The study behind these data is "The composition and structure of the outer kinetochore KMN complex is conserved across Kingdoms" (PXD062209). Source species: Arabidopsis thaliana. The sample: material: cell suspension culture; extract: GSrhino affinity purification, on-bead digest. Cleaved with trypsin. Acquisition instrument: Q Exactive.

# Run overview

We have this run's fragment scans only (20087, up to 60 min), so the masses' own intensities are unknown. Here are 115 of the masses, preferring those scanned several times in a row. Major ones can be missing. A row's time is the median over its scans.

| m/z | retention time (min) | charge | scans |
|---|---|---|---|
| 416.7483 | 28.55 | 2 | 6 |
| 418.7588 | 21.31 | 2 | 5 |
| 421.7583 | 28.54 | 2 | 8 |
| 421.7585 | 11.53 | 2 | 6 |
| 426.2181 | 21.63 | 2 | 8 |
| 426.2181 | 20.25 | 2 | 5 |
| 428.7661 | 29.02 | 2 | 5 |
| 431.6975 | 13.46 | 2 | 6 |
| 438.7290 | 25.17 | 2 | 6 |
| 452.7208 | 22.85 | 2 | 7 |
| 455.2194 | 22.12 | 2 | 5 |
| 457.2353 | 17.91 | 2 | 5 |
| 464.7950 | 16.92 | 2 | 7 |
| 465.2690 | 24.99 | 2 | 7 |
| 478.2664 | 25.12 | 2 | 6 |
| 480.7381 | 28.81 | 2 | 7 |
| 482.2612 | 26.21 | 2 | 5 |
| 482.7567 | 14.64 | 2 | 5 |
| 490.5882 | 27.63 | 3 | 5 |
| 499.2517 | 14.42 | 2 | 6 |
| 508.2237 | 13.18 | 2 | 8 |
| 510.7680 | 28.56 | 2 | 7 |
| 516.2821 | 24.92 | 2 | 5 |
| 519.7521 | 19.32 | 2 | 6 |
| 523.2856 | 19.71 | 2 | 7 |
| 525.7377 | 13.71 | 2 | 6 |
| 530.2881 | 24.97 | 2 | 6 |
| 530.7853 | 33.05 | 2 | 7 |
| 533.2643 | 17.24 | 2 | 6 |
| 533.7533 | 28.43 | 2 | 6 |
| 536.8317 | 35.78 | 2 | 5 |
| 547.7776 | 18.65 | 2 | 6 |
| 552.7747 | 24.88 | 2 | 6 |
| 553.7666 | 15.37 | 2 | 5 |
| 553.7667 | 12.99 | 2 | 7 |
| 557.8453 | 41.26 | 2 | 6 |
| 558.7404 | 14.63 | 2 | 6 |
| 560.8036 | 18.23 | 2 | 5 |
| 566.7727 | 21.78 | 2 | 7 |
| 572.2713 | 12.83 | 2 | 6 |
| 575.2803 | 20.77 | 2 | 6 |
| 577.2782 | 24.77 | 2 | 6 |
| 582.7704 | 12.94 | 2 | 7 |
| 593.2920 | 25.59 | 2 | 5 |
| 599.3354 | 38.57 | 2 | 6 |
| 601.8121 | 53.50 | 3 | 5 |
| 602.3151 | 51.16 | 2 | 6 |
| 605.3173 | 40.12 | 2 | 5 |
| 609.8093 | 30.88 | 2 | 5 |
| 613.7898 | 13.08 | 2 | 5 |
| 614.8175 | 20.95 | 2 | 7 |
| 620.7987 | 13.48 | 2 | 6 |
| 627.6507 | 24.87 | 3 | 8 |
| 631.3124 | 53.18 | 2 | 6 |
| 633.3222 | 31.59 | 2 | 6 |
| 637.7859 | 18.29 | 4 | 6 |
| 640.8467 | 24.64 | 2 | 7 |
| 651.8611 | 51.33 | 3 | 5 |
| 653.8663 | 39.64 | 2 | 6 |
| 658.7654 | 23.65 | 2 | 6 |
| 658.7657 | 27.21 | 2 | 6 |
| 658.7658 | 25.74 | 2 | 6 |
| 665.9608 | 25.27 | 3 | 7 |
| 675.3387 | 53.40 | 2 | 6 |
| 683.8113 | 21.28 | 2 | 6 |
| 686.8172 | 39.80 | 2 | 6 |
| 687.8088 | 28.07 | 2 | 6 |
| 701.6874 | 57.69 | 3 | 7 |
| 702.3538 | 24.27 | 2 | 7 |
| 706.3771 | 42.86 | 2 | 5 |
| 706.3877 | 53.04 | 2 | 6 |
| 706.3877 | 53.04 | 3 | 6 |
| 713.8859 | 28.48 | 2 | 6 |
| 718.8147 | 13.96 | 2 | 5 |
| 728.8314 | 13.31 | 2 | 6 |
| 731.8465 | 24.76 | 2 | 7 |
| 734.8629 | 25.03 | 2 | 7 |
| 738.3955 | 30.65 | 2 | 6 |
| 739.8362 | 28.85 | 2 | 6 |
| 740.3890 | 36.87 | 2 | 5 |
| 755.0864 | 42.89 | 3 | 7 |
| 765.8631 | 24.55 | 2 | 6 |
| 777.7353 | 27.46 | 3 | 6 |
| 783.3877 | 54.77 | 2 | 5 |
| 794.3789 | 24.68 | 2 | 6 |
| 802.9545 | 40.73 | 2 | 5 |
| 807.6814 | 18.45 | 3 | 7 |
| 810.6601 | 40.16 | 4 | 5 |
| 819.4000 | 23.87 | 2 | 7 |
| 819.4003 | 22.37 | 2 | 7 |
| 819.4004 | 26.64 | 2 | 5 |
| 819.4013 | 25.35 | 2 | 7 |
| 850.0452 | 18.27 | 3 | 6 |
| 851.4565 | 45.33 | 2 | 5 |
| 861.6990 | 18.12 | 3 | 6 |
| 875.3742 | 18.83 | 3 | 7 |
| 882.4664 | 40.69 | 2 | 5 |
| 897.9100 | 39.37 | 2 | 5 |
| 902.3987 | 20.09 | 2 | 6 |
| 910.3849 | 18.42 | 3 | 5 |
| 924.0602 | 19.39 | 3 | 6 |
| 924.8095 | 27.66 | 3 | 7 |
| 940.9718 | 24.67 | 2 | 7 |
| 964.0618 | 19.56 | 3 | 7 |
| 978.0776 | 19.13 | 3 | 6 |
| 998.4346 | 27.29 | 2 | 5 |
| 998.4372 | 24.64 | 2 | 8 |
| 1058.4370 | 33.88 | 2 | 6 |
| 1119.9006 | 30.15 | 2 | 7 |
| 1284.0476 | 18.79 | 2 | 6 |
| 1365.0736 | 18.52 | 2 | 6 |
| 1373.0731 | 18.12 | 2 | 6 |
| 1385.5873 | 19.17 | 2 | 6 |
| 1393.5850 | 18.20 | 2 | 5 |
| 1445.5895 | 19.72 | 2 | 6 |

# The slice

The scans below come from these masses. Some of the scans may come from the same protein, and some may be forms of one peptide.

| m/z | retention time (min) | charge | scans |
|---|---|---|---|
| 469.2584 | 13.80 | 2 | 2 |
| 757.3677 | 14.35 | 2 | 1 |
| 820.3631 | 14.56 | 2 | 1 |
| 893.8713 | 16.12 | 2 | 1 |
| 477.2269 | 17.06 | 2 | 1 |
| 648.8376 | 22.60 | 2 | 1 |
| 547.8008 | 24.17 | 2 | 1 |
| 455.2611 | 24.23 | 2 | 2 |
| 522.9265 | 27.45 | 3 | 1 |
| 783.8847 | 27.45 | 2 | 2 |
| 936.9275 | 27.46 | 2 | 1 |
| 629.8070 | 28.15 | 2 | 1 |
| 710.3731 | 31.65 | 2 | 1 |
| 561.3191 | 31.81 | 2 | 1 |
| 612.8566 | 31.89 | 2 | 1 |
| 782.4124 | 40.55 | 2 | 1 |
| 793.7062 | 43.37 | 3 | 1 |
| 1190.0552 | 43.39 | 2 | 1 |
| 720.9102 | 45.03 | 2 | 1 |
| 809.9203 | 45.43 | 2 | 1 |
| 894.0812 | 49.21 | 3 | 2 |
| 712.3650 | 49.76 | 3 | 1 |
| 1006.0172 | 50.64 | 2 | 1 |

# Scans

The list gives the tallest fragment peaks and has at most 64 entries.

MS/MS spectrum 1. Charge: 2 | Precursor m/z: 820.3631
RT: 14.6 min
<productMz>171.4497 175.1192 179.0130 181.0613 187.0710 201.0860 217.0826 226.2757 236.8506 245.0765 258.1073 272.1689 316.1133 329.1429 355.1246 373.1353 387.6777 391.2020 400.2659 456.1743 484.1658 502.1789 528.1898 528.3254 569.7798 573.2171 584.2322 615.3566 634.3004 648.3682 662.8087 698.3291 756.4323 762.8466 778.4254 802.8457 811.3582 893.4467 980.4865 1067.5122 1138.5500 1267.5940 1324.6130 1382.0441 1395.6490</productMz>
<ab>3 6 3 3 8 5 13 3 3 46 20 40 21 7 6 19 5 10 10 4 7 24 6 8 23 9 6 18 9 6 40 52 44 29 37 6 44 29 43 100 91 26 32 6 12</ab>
Proposed peptides:
1) DEAGEASSDYSGAKPR (99%)
Source protein: hypothetical protein (AT9943_LOCUS15160, A0A7G2EYF9)
Ions assigned:
mz,ion
175.1192,y1
187.0710,internal GE
201.0860,internal EA
217.0826,a2
245.0765,b2
258.1073,internal EAG
272.1689,y2
316.1133,b3
329.1429,internal AGEA
355.1246,b4-H2O
373.1353,b4
400.2659,y3
484.1658,b5-H2O
502.1789,b5
528.3254,y5
569.7798,y11++
573.2171,b6
615.3566,y6
634.3004,y12++
662.8087,y13++
698.3291,y14++
762.8466,y15++
778.4254,y7
811.3582,precursor-H2O++
893.4467,y8
980.4865,y9
1067.5122,y10
1138.5500,y11
1267.5940,y12
1324.6130,y13
1395.6490,y14

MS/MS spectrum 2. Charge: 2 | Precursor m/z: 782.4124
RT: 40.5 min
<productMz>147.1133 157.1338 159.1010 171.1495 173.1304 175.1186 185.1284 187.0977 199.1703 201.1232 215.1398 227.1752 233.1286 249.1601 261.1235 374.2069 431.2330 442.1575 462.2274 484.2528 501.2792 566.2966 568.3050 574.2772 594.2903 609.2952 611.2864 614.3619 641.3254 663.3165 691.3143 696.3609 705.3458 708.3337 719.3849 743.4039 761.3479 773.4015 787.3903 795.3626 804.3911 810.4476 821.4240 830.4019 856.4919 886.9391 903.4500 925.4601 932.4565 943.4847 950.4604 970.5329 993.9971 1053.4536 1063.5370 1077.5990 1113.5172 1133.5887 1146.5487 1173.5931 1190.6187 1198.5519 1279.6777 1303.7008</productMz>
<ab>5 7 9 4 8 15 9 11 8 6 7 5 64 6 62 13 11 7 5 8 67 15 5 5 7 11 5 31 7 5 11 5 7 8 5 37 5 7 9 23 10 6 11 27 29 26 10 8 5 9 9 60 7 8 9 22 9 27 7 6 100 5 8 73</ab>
Proposed peptides:
1) PYLGYNLEIPTQR (99%)
Source protein: Imidazoleglycerol-phosphate dehydratase 1, chloroplastic (HISN5A, P34047) (or a close relative)
Ions assigned:
mz,ion
175.1186,y1
233.1286,a2
261.1235,b2
374.2069,b3
431.2330,b4
484.2528,y4-NH3
501.2792,y4
566.2966,a5
594.2903,b5
614.3619,y5
691.3143,b6-NH3
708.3337,b6
743.4039,y6
773.4015,precursor-H2O++
804.3911,b7-NH3
821.4240,b7
856.4919,y7
932.4565,b8-H2O
950.4604,b8
970.5329,y8
1063.5370,b9
1133.5887,y9
1173.5931,y10-NH3
1190.6187,y10
1303.7008,y11

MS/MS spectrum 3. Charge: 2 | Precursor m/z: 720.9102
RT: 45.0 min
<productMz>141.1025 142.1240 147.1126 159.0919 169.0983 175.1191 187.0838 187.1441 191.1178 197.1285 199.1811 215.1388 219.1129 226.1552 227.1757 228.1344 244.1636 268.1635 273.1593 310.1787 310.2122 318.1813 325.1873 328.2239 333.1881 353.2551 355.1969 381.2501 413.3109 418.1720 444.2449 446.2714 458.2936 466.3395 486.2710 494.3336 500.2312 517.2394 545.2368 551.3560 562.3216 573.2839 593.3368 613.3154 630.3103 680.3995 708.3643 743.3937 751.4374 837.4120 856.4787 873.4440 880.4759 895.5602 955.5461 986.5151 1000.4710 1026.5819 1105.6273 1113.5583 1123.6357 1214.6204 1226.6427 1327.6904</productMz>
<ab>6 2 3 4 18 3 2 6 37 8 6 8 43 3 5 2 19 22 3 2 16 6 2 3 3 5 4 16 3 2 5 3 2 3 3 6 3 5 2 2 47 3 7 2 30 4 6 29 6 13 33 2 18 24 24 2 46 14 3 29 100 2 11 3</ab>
Proposed peptides:
1) AFVPAVLLGEAEPK (99%)
Source protein: Regulator of nonsense transcripts UPF2 (UPF2, F4IUX6)
Ions assigned:
mz,ion
141.1025,internal PA-CO
147.1126,y1
169.0983,internal PA
191.1178,a2
197.1285,internal VP
199.1811,internal LL-CO
219.1129,b2
226.1552,y2-H2O
227.1757,internal LL
244.1636,y2
268.1635,internal VPA
318.1813,b3
355.1969,y3-H2O
381.2501,internal PAVL
444.2449,y4
486.2710,b5
494.3336,internal PAVLL
551.3560,internal PAVLLG
562.3216,y11++
573.2839,y5
630.3103,y6
743.3937,y7
856.4787,y8
955.5461,y9
1026.5819,y10
1105.6273,y11-H2O
1123.6357,y11

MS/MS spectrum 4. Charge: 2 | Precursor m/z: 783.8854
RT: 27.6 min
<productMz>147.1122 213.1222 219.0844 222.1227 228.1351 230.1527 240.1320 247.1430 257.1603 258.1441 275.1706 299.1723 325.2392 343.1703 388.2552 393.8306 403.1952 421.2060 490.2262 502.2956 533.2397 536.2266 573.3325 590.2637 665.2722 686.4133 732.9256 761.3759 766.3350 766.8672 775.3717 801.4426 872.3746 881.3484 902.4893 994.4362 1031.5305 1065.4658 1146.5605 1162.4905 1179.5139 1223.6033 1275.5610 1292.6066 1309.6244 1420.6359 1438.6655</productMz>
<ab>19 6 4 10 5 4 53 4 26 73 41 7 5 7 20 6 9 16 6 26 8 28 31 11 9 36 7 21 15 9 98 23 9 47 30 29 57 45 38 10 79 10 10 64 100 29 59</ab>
Proposed peptides:
1) KEYDETDLANIQK (99%)
Source protein: F9L1.21 protein (At1g15270, Q9XI42)
Ions assigned:
mz,ion
147.1122,y1
228.1351,internal NI
230.1527,a2
240.1320,b2-H2O
257.1603,y2-H2O
258.1441,b2
275.1706,y2
299.1723,internal LAN
388.2552,y3
403.1952,b3-H2O
421.2060,b3
502.2956,y4
533.2397,b9++
536.2266,b4
573.3325,y5
590.2637,b10++
665.2722,b5
686.4133,y6
775.3717,precursor-NH3++
801.4426,y7
881.3484,b7
902.4893,y8
994.4362,b8
1031.5305,y9
1065.4658,b9
1146.5605,y10
1162.4905,b10-NH3
1179.5139,b10
1275.5610,b11-NH3
1292.6066,b11
1309.6244,y11
1420.6359,b12
1438.6655,y12

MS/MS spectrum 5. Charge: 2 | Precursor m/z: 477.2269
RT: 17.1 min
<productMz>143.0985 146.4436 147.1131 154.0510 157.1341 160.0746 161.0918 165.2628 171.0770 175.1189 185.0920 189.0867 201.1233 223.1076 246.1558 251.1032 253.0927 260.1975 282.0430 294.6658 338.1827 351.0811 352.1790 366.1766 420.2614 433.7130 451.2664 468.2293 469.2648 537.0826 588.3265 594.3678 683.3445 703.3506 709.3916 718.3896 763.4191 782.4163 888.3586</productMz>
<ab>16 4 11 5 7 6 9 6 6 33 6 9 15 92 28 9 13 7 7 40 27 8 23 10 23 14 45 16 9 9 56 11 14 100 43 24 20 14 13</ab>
Proposed peptides:
1) SYDHLYR (99%)
Source protein: Regulator of nonsense transcripts UPF2 (UPF2, F4IUX6)
Ions assigned:
mz,ion
175.1189,y1
223.1076,a2
251.1032,b2
253.0927,internal DH
294.6658,y4++
338.1827,y2
352.1790,y5++
366.1766,internal DHL
433.7130,y6++
451.2664,y3
468.2293,precursor-H2O++
588.3265,y4
703.3506,y5

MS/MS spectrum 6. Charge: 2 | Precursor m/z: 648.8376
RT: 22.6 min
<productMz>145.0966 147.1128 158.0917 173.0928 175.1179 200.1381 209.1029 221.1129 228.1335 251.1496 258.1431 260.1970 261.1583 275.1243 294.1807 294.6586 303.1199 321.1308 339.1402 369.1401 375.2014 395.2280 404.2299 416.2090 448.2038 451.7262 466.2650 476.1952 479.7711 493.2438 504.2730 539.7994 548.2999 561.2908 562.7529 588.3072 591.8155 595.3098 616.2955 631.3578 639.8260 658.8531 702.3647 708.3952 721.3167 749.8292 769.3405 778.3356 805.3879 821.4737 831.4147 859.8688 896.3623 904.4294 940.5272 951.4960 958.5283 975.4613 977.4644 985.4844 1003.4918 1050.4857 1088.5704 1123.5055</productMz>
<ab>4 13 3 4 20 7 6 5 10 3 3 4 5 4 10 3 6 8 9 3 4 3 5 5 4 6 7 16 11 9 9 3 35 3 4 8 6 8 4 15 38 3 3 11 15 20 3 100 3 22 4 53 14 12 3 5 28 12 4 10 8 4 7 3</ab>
Proposed peptides:
1) NSHHIIEATFK (99%)
Source protein: Imidazoleglycerol-phosphate dehydratase 1, chloroplastic (HISN5A, P34047) (or a close relative)
Ions assigned:
mz,ion
145.0966,internal AT-CO
147.1128,y1
173.0928,internal AT
251.1496,internal HI
275.1243,internal HH
294.1807,y2
321.1308,b3-H2O
339.1402,b3
395.2280,y3
416.2090,b7++
448.2038,a4
451.7262,b8++
466.2650,y4
476.1952,b4
479.7711,y8++
493.2438,b9-H2O++
548.2999,y9++
591.8155,y10++
595.3098,y5
639.8260,precursor-H2O++
702.3647,b6
708.3952,y6
821.4737,y7
831.4147,b7
940.5272,y8-H2O
958.5283,y8
985.4844,b9-H2O
1003.4918,b9

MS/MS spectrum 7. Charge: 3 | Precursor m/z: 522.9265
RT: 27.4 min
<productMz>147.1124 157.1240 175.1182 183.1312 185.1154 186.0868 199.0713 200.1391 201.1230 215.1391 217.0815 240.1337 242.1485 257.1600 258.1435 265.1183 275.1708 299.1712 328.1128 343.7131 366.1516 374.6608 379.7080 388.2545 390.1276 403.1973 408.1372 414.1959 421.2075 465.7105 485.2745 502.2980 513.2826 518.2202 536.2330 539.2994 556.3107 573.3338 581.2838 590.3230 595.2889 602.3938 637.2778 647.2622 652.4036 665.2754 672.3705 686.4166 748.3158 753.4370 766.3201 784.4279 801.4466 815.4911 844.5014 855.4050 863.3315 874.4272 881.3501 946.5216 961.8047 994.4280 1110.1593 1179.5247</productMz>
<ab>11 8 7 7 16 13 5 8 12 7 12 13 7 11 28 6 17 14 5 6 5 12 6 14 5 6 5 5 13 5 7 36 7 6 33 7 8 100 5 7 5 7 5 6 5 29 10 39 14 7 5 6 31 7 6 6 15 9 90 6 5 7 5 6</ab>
Same neutral mass as scan 4, in a different charge state and at about the same time. Recurring here: that scan's b8, y1, y2, y3, y4, y5, y6 and y7.
Proposed peptides:
1) KEYDETDLANIQK (99%)
Source protein: F9L1.21 protein (At1g15270, Q9XI42)
Ions assigned:
mz,ion
147.1124,y1
186.0868,internal AN
199.0713,internal TD-H2O
217.0815,internal TD
240.1337,b2-H2O
242.1485,internal IQ
257.1600,y2-H2O
258.1435,b2
275.1708,y2
299.1712,internal LAN
343.7131,y6++
374.6608,b6-H2O++
388.2545,y3
390.1276,internal EYD-H2O
403.1973,b3-H2O
408.1372,internal EYD
414.1959,internal DLAN
421.2075,b3
485.2745,y4-NH3
502.2980,y4
518.2202,b4-H2O
536.2330,b4
556.3107,y5-NH3
573.3338,y5
637.2778,a5
647.2622,b5-H2O
665.2754,b5
686.4166,y6
748.3158,b6-H2O
766.3201,b6
801.4466,y7
863.3315,b7-H2O
881.3501,b7
994.4280,b8

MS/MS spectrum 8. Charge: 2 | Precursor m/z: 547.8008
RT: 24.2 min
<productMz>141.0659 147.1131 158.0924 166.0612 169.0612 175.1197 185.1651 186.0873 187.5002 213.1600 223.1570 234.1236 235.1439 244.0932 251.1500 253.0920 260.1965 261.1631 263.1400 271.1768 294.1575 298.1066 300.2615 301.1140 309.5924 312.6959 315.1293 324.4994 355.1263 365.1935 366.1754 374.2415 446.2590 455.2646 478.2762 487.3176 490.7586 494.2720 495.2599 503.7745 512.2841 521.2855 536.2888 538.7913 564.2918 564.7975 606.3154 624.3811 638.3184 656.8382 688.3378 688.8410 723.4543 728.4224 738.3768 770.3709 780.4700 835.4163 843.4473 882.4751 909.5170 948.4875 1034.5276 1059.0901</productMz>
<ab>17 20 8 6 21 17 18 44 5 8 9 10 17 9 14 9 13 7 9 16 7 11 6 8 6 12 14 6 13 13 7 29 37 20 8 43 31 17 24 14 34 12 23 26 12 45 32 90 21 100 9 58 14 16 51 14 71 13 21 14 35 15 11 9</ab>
Proposed peptides:
1) ANEGVHINLK (99%)
Source protein: Serine carboxypeptidase-like 49 (SCPL49, P32826)
Ions assigned:
mz,ion
147.1131,y1
158.0924,a2
169.0612,b2-NH3
186.0873,b2
223.1570,internal HI-CO
244.0932,internal NE
251.1500,internal HI
260.1965,y2
294.1575,internal GVH
298.1066,b3-NH3
301.1140,internal NEG
312.6959,y5++
315.1293,b3
355.1263,b4-NH3
365.1935,internal HIN
374.2415,y3
446.2590,y8-H2O++
455.2646,y8++
478.2762,internal HINL
487.3176,y4
503.7745,y9-NH3++
512.2841,y9++
538.7913,precursor-H2O++
624.3811,y5
723.4543,y6
780.4700,y7
835.4163,b8
909.5170,y8
948.4875,b9

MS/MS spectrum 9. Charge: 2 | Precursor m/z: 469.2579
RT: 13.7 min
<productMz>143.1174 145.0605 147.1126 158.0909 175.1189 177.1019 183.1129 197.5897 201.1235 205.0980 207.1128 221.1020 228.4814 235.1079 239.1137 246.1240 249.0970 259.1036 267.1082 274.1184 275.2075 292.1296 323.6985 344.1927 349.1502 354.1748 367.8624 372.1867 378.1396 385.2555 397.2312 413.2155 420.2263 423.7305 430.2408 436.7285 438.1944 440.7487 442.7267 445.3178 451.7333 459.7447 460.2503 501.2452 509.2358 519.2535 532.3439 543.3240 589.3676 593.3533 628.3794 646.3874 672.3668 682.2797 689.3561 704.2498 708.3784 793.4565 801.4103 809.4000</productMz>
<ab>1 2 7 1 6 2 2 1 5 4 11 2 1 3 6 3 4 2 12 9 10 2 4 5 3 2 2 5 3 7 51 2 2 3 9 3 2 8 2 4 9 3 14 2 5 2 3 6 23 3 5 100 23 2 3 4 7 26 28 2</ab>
Proposed peptides:
1) GSFGGSGLKK (99%)
Source protein: F9L1.21 protein (At1g15270, Q9XI42)
Ions assigned:
mz,ion
145.0605,b2
147.1126,y1
177.1019,internal FG-CO
205.0980,internal FG
207.1128,internal SF-CO
235.1079,internal SF
259.1036,internal GGSG
274.1184,b3-H2O
275.2075,y2
292.1296,b3
323.6985,y7++
349.1502,b4
397.2312,y8++
440.7487,y9++
445.3178,y4
460.2503,precursor-H2O++
532.3439,y5
589.3676,y6
628.3794,y7-H2O
646.3874,y7
793.4565,y8

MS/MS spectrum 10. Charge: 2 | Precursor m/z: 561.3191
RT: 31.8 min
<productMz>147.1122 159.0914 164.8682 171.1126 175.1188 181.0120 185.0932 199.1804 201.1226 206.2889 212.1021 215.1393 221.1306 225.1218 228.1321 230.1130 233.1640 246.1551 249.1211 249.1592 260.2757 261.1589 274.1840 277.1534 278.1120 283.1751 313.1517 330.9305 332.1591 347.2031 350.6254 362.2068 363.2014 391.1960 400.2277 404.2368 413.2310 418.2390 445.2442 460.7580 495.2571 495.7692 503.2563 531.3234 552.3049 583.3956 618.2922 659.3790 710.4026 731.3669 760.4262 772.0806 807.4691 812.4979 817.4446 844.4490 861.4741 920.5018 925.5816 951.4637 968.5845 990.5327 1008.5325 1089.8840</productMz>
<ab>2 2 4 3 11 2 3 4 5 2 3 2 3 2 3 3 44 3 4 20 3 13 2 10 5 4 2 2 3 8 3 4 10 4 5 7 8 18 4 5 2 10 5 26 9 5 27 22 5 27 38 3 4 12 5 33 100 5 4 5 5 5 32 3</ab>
Proposed peptides:
1) IFTTQLATAR (99%)
Source protein: E3 ubiquitin-protein ligase UPL6 (UPL6, Q8RWB8)
Ions assigned:
mz,ion
175.1188,y1
212.1021,internal TQ-H2O
230.1130,internal TQ
233.1640,a2
246.1551,y2
249.1211,internal FT
261.1589,b2
347.2031,y3
362.2068,b3
400.2277,y4-H2O
418.2390,y4
445.2442,b4-H2O
495.7692,y9-H2O++
531.3234,y5
552.3049,precursor-H2O++
659.3790,y6
760.4262,y7
844.4490,y8-NH3
861.4741,y8
990.5327,y9-H2O
1008.5325,y9

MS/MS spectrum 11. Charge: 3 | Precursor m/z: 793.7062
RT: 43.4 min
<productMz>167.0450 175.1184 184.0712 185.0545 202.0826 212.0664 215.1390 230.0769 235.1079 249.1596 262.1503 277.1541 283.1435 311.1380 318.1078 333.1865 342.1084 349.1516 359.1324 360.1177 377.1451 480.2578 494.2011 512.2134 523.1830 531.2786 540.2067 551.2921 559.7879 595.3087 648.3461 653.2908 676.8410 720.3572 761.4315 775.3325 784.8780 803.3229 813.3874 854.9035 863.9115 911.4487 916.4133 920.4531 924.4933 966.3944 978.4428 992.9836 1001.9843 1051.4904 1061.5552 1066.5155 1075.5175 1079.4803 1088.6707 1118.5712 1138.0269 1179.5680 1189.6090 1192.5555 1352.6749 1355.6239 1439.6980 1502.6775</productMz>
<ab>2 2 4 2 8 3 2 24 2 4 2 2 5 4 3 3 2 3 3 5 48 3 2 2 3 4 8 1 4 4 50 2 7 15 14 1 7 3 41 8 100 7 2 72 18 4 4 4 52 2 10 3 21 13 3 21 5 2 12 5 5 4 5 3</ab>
Proposed peptides:
1) NDFYITGESYAGHYIPAFASR (99%)
Source protein: Serine carboxypeptidase-like 49 (SCPL49, P32826)
Ions assigned:
mz,ion
175.1184,y1
202.0826,a2
212.0664,b2-H2O
215.1390,internal IT
230.0769,b2
235.1079,internal YA
249.1596,internal YI-CO
262.1503,y2
277.1541,internal YI
283.1435,internal FY-CO
311.1380,internal FY
333.1865,y3
349.1516,a3
359.1324,b3-H2O
360.1177,b3-NH3
377.1451,b3
480.2578,y4
512.2134,a4
523.1830,b4-NH3
531.2786,y9++
540.2067,b4
551.2921,y5
559.7879,y10++
595.3087,y11++
648.3461,y6
653.2908,b5
676.8410,y12++
720.3572,y13++
761.4315,y7
784.8780,y14++
813.3874,y15++
854.9035,y16-H2O++
863.9115,y16++
911.4487,y17-H2O++
920.4531,y17++
924.4933,y8
992.9836,y18-H2O++
1001.9843,y18++
1061.5552,y9
1066.5155,y19-H2O++
1075.5175,y19++
1118.5712,y10
1189.6090,y11
1352.6749,y12
1439.6980,y13

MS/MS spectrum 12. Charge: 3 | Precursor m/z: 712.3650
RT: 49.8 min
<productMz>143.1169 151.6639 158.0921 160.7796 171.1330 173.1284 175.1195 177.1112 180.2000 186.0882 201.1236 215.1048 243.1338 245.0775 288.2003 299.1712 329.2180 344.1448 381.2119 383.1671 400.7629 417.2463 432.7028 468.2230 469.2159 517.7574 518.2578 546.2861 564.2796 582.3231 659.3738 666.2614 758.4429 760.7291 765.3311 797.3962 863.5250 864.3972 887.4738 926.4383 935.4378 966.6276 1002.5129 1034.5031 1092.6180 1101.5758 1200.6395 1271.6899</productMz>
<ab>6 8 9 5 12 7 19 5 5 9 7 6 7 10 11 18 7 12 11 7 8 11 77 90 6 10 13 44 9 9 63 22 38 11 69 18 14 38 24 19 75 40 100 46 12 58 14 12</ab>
Proposed peptides:
1) HHDEFVVAVVDEVLEEIR (99%)
Source protein: Regulator of nonsense transcripts UPF2 (UPF2, F4IUX6)
Ions assigned:
mz,ion
158.0921,y1-NH3
175.1195,y1
243.1338,internal LE
245.0775,internal DE
288.2003,y2
344.1448,internal VDE
383.1671,b6++
417.2463,y3
432.7028,b7++
468.2230,b8++
517.7574,b9++
546.2861,y4
659.3738,y5
666.2614,b5
758.4429,y6
765.3311,b6
864.3972,b7
887.4738,y7
935.4378,b8
1002.5129,y8
1034.5031,b9
1101.5758,y9
1200.6395,y10
1271.6899,y11

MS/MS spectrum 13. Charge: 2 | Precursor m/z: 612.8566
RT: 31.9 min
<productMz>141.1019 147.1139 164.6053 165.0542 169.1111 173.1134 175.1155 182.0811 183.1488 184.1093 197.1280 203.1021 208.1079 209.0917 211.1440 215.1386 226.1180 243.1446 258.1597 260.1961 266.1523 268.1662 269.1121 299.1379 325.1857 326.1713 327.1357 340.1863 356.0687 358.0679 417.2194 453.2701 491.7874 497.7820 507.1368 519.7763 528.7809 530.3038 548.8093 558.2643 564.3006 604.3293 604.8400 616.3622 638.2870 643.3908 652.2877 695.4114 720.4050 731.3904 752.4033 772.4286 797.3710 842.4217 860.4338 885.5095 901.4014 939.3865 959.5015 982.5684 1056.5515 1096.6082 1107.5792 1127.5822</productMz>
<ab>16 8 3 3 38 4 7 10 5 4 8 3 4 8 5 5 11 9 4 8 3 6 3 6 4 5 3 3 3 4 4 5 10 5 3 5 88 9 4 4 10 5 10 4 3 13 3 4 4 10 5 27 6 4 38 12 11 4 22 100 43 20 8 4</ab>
Proposed peptides:
1) KNPIELIQNR (99%)
Source protein: E3 ubiquitin-protein ligase UPL6 (UPL6, Q8RWB8)
Ions assigned:
mz,ion
175.1155,y1
226.1180,b2-NH3
243.1446,b2
325.1857,internal NPI
340.1863,internal PIE
417.2194,y3
453.2701,internal PIEL
491.7874,y8++
530.3038,y4
548.8093,y9++
643.3908,y5
695.4114,b6
772.4286,y6
885.5095,y7
982.5684,y8
1096.6082,y9

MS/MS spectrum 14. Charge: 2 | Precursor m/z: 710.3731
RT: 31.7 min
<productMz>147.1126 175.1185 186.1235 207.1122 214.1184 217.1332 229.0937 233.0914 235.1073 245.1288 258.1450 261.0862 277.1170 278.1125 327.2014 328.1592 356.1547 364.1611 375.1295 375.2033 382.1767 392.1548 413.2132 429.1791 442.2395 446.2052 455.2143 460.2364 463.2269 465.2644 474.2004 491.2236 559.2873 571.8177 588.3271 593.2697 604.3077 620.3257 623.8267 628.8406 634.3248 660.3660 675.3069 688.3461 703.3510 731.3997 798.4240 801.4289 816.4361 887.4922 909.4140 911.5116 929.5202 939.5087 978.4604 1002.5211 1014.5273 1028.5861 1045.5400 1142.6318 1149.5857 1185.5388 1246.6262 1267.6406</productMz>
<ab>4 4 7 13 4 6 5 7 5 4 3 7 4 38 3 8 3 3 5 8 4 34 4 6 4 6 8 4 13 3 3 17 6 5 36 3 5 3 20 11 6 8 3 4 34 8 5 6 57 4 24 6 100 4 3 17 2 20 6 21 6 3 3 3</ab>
Proposed peptides:
1) YNNVLLDGRPMK (99%)
Source protein: THO complex subunit 4C (ALY3, Q94EH8)
Ions assigned:
mz,ion
147.1126,y1
186.1235,internal NV-CO
214.1184,internal NV
229.0937,internal NN
261.0862,b2-NH3
278.1125,b2
327.2014,internal NVL
328.1592,internal NNV
364.1611,a3
375.1295,b3-NH3
375.2033,y3
392.1548,b3
442.2395,internal LDGR
463.2269,a4
465.2644,y8++
474.2004,b4-NH3
491.2236,b4
571.8177,y10++
588.3271,y5
604.3077,b5
620.3257,y11-NH3++
628.8406,y11++
703.3510,y6
798.4240,y7-H2O
816.4361,y7
911.5116,y8-H2O
929.5202,y8
1028.5861,y9
1045.5400,b9
1142.6318,y10

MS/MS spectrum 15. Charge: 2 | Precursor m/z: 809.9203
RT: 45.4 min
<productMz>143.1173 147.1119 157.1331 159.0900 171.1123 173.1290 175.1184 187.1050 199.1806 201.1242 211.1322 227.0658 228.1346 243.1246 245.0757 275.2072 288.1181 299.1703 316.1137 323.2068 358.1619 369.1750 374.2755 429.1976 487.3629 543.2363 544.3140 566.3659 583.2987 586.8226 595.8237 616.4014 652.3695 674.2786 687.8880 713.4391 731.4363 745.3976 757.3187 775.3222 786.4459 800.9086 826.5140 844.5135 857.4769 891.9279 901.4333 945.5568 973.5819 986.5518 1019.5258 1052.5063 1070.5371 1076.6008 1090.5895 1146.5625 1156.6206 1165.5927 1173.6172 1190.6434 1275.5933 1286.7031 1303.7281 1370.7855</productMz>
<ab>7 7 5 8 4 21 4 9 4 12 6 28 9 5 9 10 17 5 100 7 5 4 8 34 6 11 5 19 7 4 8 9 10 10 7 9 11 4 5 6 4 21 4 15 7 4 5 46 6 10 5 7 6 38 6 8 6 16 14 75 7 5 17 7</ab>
Proposed peptides:
1) (ac)-SDALNMTLDEIVKK (99%)
Source protein: THO complex subunit 4C (ALY3, Q94EH8)
Ions assigned:
mz,ion
147.1119,y1
227.0658,b2-H2O
228.1346,internal LN
245.0757,b2
275.2072,y2
288.1181,a3
299.1703,internal ALN
316.1137,b3
358.1619,internal LDE
374.2755,y3
429.1976,b4
487.3629,y4
543.2363,b5
586.8226,y10-H2O++
595.8237,y10++
616.4014,y5
652.3695,y11++
674.2786,b6
687.8880,y12++
731.4363,y6
745.3976,y13++
757.3187,b7-H2O
775.3222,b7
800.9086,precursor-H2O++
844.5135,y7
945.5568,y8
1076.6008,y9
1173.6172,y10-NH3
1190.6434,y10
1286.7031,y11-NH3
1303.7281,y11

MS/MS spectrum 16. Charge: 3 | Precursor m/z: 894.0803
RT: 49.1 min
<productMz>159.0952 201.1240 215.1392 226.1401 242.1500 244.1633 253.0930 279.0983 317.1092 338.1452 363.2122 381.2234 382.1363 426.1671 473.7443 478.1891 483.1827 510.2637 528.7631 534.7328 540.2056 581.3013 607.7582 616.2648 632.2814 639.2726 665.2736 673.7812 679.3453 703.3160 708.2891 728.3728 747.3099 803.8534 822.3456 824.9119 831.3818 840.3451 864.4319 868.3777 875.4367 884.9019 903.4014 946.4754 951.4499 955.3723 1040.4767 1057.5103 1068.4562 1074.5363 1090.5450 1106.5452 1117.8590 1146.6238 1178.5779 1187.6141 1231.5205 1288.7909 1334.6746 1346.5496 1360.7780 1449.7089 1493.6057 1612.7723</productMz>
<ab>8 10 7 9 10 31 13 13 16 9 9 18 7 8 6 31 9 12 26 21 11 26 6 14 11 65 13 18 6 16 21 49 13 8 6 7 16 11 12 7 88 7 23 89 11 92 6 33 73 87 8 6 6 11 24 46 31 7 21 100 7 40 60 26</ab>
Proposed peptides:
1) HDETGVSNDLYDFLQAFFAEHPK (99%)
Source protein: Serine carboxypeptidase-like 49 (SCPL49, P32826)
Ions assigned:
mz,ion
242.1500,internal LQ
244.1633,y2
253.0930,b2
279.0983,internal YD
317.1092,internal SND
338.1452,internal AEH
363.2122,y3-H2O
381.2234,y3
382.1363,b3
426.1671,internal YDF
473.7443,y8++
478.1891,b9++
483.1827,b4
510.2637,y4
528.7631,y9-H2O++
534.7328,b10++
540.2056,b5
581.3013,y5
607.7582,b11-NH3++
616.2648,b11++
639.2726,b6
673.7812,b12++
708.2891,b7-H2O
728.3728,y6
747.3099,b13++
803.8534,b14++
822.3456,b8-H2O
840.3451,b8
875.4367,y7
903.4014,b16++
946.4754,y8
955.3723,b9
1057.5103,y9-NH3
1068.4562,b10
1074.5363,y9
1187.6141,y10
1231.5205,b11
1334.6746,y11
1346.5496,b12
1449.7089,y12
1493.6057,b13
1612.7723,y13

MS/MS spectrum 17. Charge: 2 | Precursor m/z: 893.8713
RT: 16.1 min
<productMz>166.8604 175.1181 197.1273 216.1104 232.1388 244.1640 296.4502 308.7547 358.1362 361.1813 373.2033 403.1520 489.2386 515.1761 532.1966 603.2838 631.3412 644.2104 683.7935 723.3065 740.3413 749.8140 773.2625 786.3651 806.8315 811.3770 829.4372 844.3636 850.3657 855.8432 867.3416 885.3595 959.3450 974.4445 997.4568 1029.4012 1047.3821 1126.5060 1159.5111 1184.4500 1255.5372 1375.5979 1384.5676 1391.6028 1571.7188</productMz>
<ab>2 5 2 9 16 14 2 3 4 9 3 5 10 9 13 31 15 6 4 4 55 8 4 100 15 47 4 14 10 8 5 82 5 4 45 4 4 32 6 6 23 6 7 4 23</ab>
Proposed peptides:
1) SSNNEEEWAHNQEGR (99%)
Source protein: hypothetical protein (AT9943_LOCUS15160, A0A7G2EYF9)
Ions assigned:
mz,ion
175.1181,y1
232.1388,y2
358.1362,internal NNE
361.1813,y3
403.1520,b4
489.2386,y4
515.1761,b5-NH3
532.1966,b5
603.2838,y5
644.2104,b6-NH3
683.7935,y11-H2O++
723.3065,y6-NH3
740.3413,y6
749.8140,y12++
773.2625,b7-NH3
806.8315,y13++
811.3770,y7
885.3595,precursor-NH3++
959.3450,b8-NH3
997.4568,y8
1029.4012,b9-H2O
1047.3821,b9
1126.5060,y9
1184.4500,b10
1255.5372,y10
1384.5676,y11

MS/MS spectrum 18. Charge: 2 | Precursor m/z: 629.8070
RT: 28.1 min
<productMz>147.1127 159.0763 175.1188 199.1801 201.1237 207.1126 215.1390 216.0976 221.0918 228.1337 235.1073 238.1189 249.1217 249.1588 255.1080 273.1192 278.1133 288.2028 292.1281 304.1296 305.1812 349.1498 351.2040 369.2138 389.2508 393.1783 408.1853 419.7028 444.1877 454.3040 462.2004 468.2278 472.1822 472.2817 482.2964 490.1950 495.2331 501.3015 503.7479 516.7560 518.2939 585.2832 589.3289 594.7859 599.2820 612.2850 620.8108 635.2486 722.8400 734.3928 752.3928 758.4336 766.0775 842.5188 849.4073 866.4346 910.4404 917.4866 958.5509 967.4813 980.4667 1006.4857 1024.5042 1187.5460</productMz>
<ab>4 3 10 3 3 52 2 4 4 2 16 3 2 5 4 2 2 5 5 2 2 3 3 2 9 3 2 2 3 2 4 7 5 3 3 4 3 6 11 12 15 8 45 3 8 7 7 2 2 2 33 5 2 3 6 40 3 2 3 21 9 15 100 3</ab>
Proposed peptides:
1) AYGTNYAETLR (99%)
Source protein: Uncharacterized protein F28J15.10 (F28J15.10, Q9LHH6)
Ions assigned:
mz,ion
159.0763,internal GT
175.1188,y1
207.1126,a2
215.1390,internal TL
216.0976,internal TN
221.0918,internal YG
235.1073,b2
255.1080,internal GTN-H2O
273.1192,internal GTN
278.1133,internal NY
288.2028,y2
292.1281,b3
349.1498,internal NYA
389.2508,y3
393.1783,b4
490.1950,b5-NH3
503.7479,y9-H2O++
518.2939,y4
585.2832,y10-H2O++
589.3289,y5
752.3928,y6
849.4073,y7-NH3
866.4346,y7
967.4813,y8
1006.4857,y9-H2O
1024.5042,y9

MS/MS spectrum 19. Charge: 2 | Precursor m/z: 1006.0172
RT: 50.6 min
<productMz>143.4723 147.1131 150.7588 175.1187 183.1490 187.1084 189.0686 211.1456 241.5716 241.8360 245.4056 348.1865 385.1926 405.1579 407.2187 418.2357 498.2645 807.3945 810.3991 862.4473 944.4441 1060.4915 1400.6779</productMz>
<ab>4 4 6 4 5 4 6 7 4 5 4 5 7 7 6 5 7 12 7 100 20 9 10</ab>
Proposed peptides:
1) MGVPLLEDVLHSMEEAIK (90%)
Source protein: Multiple inositol polyphosphate phosphatase 1 (AT9943_LOCUS815, A0A7G2DS08)
Ions assigned:
mz,ion
147.1131,y1
183.1490,internal PL-CO
189.0686,b2
211.1456,internal PL
385.1926,b4
498.2645,b5
807.3945,y7
862.4473,y15++
944.4441,y8
1400.6779,y12

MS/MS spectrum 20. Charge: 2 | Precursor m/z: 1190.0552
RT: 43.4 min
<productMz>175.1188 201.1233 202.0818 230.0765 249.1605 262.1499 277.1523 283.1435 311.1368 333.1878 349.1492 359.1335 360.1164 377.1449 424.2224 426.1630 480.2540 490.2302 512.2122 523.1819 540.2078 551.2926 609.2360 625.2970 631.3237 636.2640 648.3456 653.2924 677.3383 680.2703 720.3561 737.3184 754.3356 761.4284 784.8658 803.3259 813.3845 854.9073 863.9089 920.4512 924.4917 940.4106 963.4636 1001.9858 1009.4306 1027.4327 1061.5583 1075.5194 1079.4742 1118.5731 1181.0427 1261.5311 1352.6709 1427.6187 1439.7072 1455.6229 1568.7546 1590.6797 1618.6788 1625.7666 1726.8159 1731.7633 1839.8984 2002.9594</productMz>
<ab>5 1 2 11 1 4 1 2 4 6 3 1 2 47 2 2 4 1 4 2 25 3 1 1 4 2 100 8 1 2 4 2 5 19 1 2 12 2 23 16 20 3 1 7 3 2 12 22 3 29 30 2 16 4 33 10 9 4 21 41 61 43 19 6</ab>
Same neutral mass as scan 11, in a different charge state and at about the same time. Shared peaks include scan 11's y12, y13, y13++, y15++, y16++, y17++, y18++ and y19++.
Proposed peptides:
1) NDFYITGESYAGHYIPAFASR (99%)
Source protein: Serine carboxypeptidase-like 49 (SCPL49, P32826)
Ions assigned:
mz,ion
175.1188,y1
202.0818,a2
230.0765,b2
249.1605,internal YI-CO
262.1499,y2
277.1523,internal YI
283.1435,internal FY-CO
311.1368,internal FY
333.1878,y3
349.1492,a3
359.1335,b3-H2O
360.1164,b3-NH3
377.1449,b3
424.2224,internal FYI
426.1630,internal DFY
480.2540,y4
512.2122,a4
523.1819,b4-NH3
540.2078,b4
551.2926,y5
625.2970,a5
631.3237,y6-NH3
636.2640,b5-NH3
648.3456,y6
653.2924,b5
720.3561,y13++
737.3184,b6-NH3
754.3356,b6
761.4284,y7
813.3845,y15++
854.9073,y16-H2O++
863.9089,y16++
920.4512,y17++
924.4917,y8
940.4106,b8
1001.9858,y18++
1009.4306,b9-H2O
1027.4327,b9
1061.5583,y9
1075.5194,y19++
1118.5731,y10
1181.0427,precursor-H2O++
1261.5311,b11
1352.6709,y12
1427.6187,a13
1439.7072,y13
1455.6229,b13
1568.7546,y14
1590.6797,a14
1618.6788,b14
1625.7666,y15
1726.8159,y16
1731.7633,b15
1839.8984,y17
2002.9594,y18

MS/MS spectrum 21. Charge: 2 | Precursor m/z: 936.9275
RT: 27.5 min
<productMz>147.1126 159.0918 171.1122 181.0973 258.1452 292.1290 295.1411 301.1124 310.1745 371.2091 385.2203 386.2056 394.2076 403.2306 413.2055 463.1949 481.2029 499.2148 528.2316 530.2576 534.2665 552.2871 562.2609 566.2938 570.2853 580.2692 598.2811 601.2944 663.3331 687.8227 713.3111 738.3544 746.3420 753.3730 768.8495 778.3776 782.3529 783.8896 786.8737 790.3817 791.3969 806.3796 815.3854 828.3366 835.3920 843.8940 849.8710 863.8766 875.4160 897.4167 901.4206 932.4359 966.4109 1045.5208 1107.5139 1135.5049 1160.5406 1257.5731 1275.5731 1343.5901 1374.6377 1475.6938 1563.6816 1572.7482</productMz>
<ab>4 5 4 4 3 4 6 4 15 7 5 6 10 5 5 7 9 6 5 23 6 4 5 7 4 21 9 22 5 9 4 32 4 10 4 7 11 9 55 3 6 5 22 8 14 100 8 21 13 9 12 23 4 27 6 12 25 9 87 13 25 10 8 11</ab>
Proposed peptides:
1) ADGGPTVDDLGHHAGYYK (99%)
Source protein: Serine carboxypeptidase-like 49 (SCPL49, P32826)
Ions assigned:
mz,ion
147.1126,y1
171.1122,internal LG
292.1290,internal AGY
301.1124,b4
310.1745,y2
413.2055,internal PTVD
481.2029,b6-H2O
499.2148,b6
528.2316,internal PTVDD
530.2576,y4
570.2853,a7
580.2692,b7-H2O
598.2811,b7
601.2944,y5
687.8227,y12++
713.3111,b8
738.3544,y6
782.3529,b16++
786.8737,y14++
806.3796,y15-H2O++
815.3854,y15++
828.3366,b9
835.3920,y16-NH3++
843.8940,y16++
863.8766,b17++
875.4160,y7
901.4206,y17++
932.4359,y8
1045.5208,y9
1135.5049,b12
1160.5406,y10
1257.5731,y11-H2O
1275.5731,y11
1343.5901,b14
1374.6377,y12
1475.6938,y13
1563.6816,b16
1572.7482,y14

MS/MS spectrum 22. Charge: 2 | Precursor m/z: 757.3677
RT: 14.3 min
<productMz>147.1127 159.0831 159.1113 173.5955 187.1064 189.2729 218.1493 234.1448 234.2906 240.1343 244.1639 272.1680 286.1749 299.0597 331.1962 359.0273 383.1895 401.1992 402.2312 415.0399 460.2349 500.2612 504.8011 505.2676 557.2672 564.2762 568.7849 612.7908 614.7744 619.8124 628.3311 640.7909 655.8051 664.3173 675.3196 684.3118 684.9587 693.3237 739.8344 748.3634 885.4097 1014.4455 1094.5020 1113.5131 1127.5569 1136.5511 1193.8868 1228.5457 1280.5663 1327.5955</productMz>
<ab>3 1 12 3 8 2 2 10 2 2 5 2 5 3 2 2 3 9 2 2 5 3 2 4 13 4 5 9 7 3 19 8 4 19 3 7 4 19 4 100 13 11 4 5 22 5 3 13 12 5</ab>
Proposed peptides:
1) SVVDVEHQDRDSK (99%)
Source protein: hypothetical protein (AT9943_LOCUS15160, A0A7G2EYF9)
Ions assigned:
mz,ion
147.1127,y1
159.1113,a2
187.1064,b2
234.1448,y2
286.1749,b3
383.1895,b4-H2O
401.1992,b4
500.2612,b5
505.2676,y4
557.2672,y9++
614.7744,y10++
640.7909,b11++
655.8051,y11-NH3++
664.3173,y11++
675.3196,b12-H2O++
684.3118,b12++
748.3634,y6
885.4097,y7
1014.4455,y8
1113.5131,y9
1228.5457,y10
1280.5663,b11
1327.5955,y11

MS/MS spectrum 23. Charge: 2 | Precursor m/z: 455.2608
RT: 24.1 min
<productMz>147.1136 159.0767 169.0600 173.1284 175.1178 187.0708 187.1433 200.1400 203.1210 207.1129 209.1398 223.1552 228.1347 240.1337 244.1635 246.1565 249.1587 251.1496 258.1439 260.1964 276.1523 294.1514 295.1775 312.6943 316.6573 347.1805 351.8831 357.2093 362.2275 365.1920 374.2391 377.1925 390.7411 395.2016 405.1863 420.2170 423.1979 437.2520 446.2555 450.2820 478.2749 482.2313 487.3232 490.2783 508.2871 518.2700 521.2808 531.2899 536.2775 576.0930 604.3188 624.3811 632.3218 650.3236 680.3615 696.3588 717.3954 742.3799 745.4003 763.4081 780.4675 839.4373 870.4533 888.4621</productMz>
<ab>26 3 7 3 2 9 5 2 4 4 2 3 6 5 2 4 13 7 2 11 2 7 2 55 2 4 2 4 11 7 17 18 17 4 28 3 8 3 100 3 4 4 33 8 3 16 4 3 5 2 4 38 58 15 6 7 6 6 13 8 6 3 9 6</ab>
Compared with scan 8, the neutral mass is about 185.08 Da lighter. Recurring here: scan 8's y1, y2, y3, y4, y5, y5++ and y7. Moved by the same mass: scan 8's b8 to 650.3236 (b6 here), b9 to 763.4081 (b7 here).
Proposed peptides:
1) EGVHINLK (99%)
Source protein: Serine carboxypeptidase-like 49 (SCPL49, P32826)
Ions assigned:
mz,ion
147.1136,y1
159.0767,a2
169.0600,b2-H2O
187.0708,b2
200.1400,internal IN-CO
223.1552,internal HI-CO
228.1347,internal IN
244.1635,y4++
251.1496,internal HI
258.1439,a3
260.1964,y2
312.6943,y5++
316.6573,b6-H2O++
357.2093,y3-NH3
362.2275,y6++
365.1920,internal HIN
374.2391,y3
390.7411,y7++
395.2016,a4
405.1863,b4-H2O
423.1979,b4
446.2555,precursor-H2O++
478.2749,internal HINL
487.3232,y4
508.2871,a5
518.2700,b5-H2O
536.2775,b5
624.3811,y5
650.3236,b6
745.4003,b7-H2O
763.4081,b7
780.4675,y7

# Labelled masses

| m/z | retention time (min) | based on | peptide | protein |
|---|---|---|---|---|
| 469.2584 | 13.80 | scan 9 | GSFGGSGLKK | F9L1.21 protein (Q9XI42) |
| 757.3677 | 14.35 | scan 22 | SVVDVEHQDRDSK | hypothetical protein (A0A7G2EYF9) |
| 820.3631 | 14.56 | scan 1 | DEAGEASSDYSGAKPR | hypothetical protein (A0A7G2EYF9) |
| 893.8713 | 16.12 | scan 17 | SSNNEEEWAHNQEGR | hypothetical protein (A0A7G2EYF9) |
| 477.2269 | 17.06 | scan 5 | SYDHLYR | UPF2 |
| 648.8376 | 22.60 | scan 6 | NSHHIIEATFK | HISN5A (or a close relative) |
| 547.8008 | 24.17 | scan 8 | ANEGVHINLK | SCPL49 |
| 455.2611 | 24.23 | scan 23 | EGVHINLK | SCPL49 |
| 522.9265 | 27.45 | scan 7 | KEYDETDLANIQK | F9L1.21 protein (Q9XI42) |
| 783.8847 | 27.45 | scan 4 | KEYDETDLANIQK | F9L1.21 protein (Q9XI42) |
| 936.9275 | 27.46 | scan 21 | ADGGPTVDDLGHHAGYYK | SCPL49 |
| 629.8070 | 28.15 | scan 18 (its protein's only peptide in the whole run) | AYGTNYAETLR | F28J15.10 (rests on one peptide) |
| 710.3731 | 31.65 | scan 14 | YNNVLLDGRPMK | ALY3 |
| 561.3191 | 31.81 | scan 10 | IFTTQLATAR | UPL6 |
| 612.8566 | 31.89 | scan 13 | KNPIELIQNR | UPL6 |
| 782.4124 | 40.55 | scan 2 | PYLGYNLEIPTQR | HISN5A (or a close relative) |
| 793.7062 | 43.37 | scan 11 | NDFYITGESYAGHYIPAFASR | SCPL49 |
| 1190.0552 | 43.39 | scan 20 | NDFYITGESYAGHYIPAFASR | SCPL49 |
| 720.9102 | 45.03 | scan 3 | AFVPAVLLGEAEPK | UPF2 |
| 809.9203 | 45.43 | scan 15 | (ac)-SDALNMTLDEIVKK | ALY3 |
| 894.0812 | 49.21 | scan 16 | HDETGVSNDLYDFLQAFFAEHPK | SCPL49 |
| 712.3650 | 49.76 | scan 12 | HHDEFVVAVVDEVLEEIR | UPF2 |
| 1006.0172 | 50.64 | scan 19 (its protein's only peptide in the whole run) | MGVPLLEDVLHSMEEAIK | Multiple inositol polyphosphate phosphatase 1 (A0A7G2DS08) (rests on one peptide) |

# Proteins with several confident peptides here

- Scans 1, 17 and 22: 3 peptides of hypothetical protein (AT9943_LOCUS15160, A0A7G2EYF9). These scans cover residues 25-37, 295-309 and 326-341 of its 931 residues.
- Scans 2 and 6: 2 peptides of Imidazoleglycerol-phosphate dehydratase 1, chloroplastic (HISN5A, P34047). These scans cover residues 185-197 and 230-240 of its 270 residues. Each could also come from a close relative.
- Scans 3, 5 and 12: 3 peptides of Regulator of nonsense transcripts UPF2 (UPF2, F4IUX6). These scans cover residues 294-300, 363-376 and 733-750 of its 1181 residues.
- Scans 4, 7 and 9: 2 peptides of F9L1.21 protein (At1g15270, Q9XI42). These scans cover residues 20-32 and 51-60 of its 64 residues.
- Scans 8, 11, 16, 20, 21 and 23: 5 peptides of Serine carboxypeptidase-like 49 (SCPL49, P32826). These scans cover residues 88-105, 195-217, 221-241 and 248-257 of its 516 residues.
- Scans 10 and 13: 2 peptides of E3 ubiquitin-protein ligase UPL6 (UPL6, Q8RWB8). These scans cover residues 571-580 and 646-655 of its 1029 residues.
- Scans 14 and 15: 2 peptides of THO complex subunit 4C (ALY3, Q94EH8). These scans cover residues 2-15 and 167-178 of its 295 residues.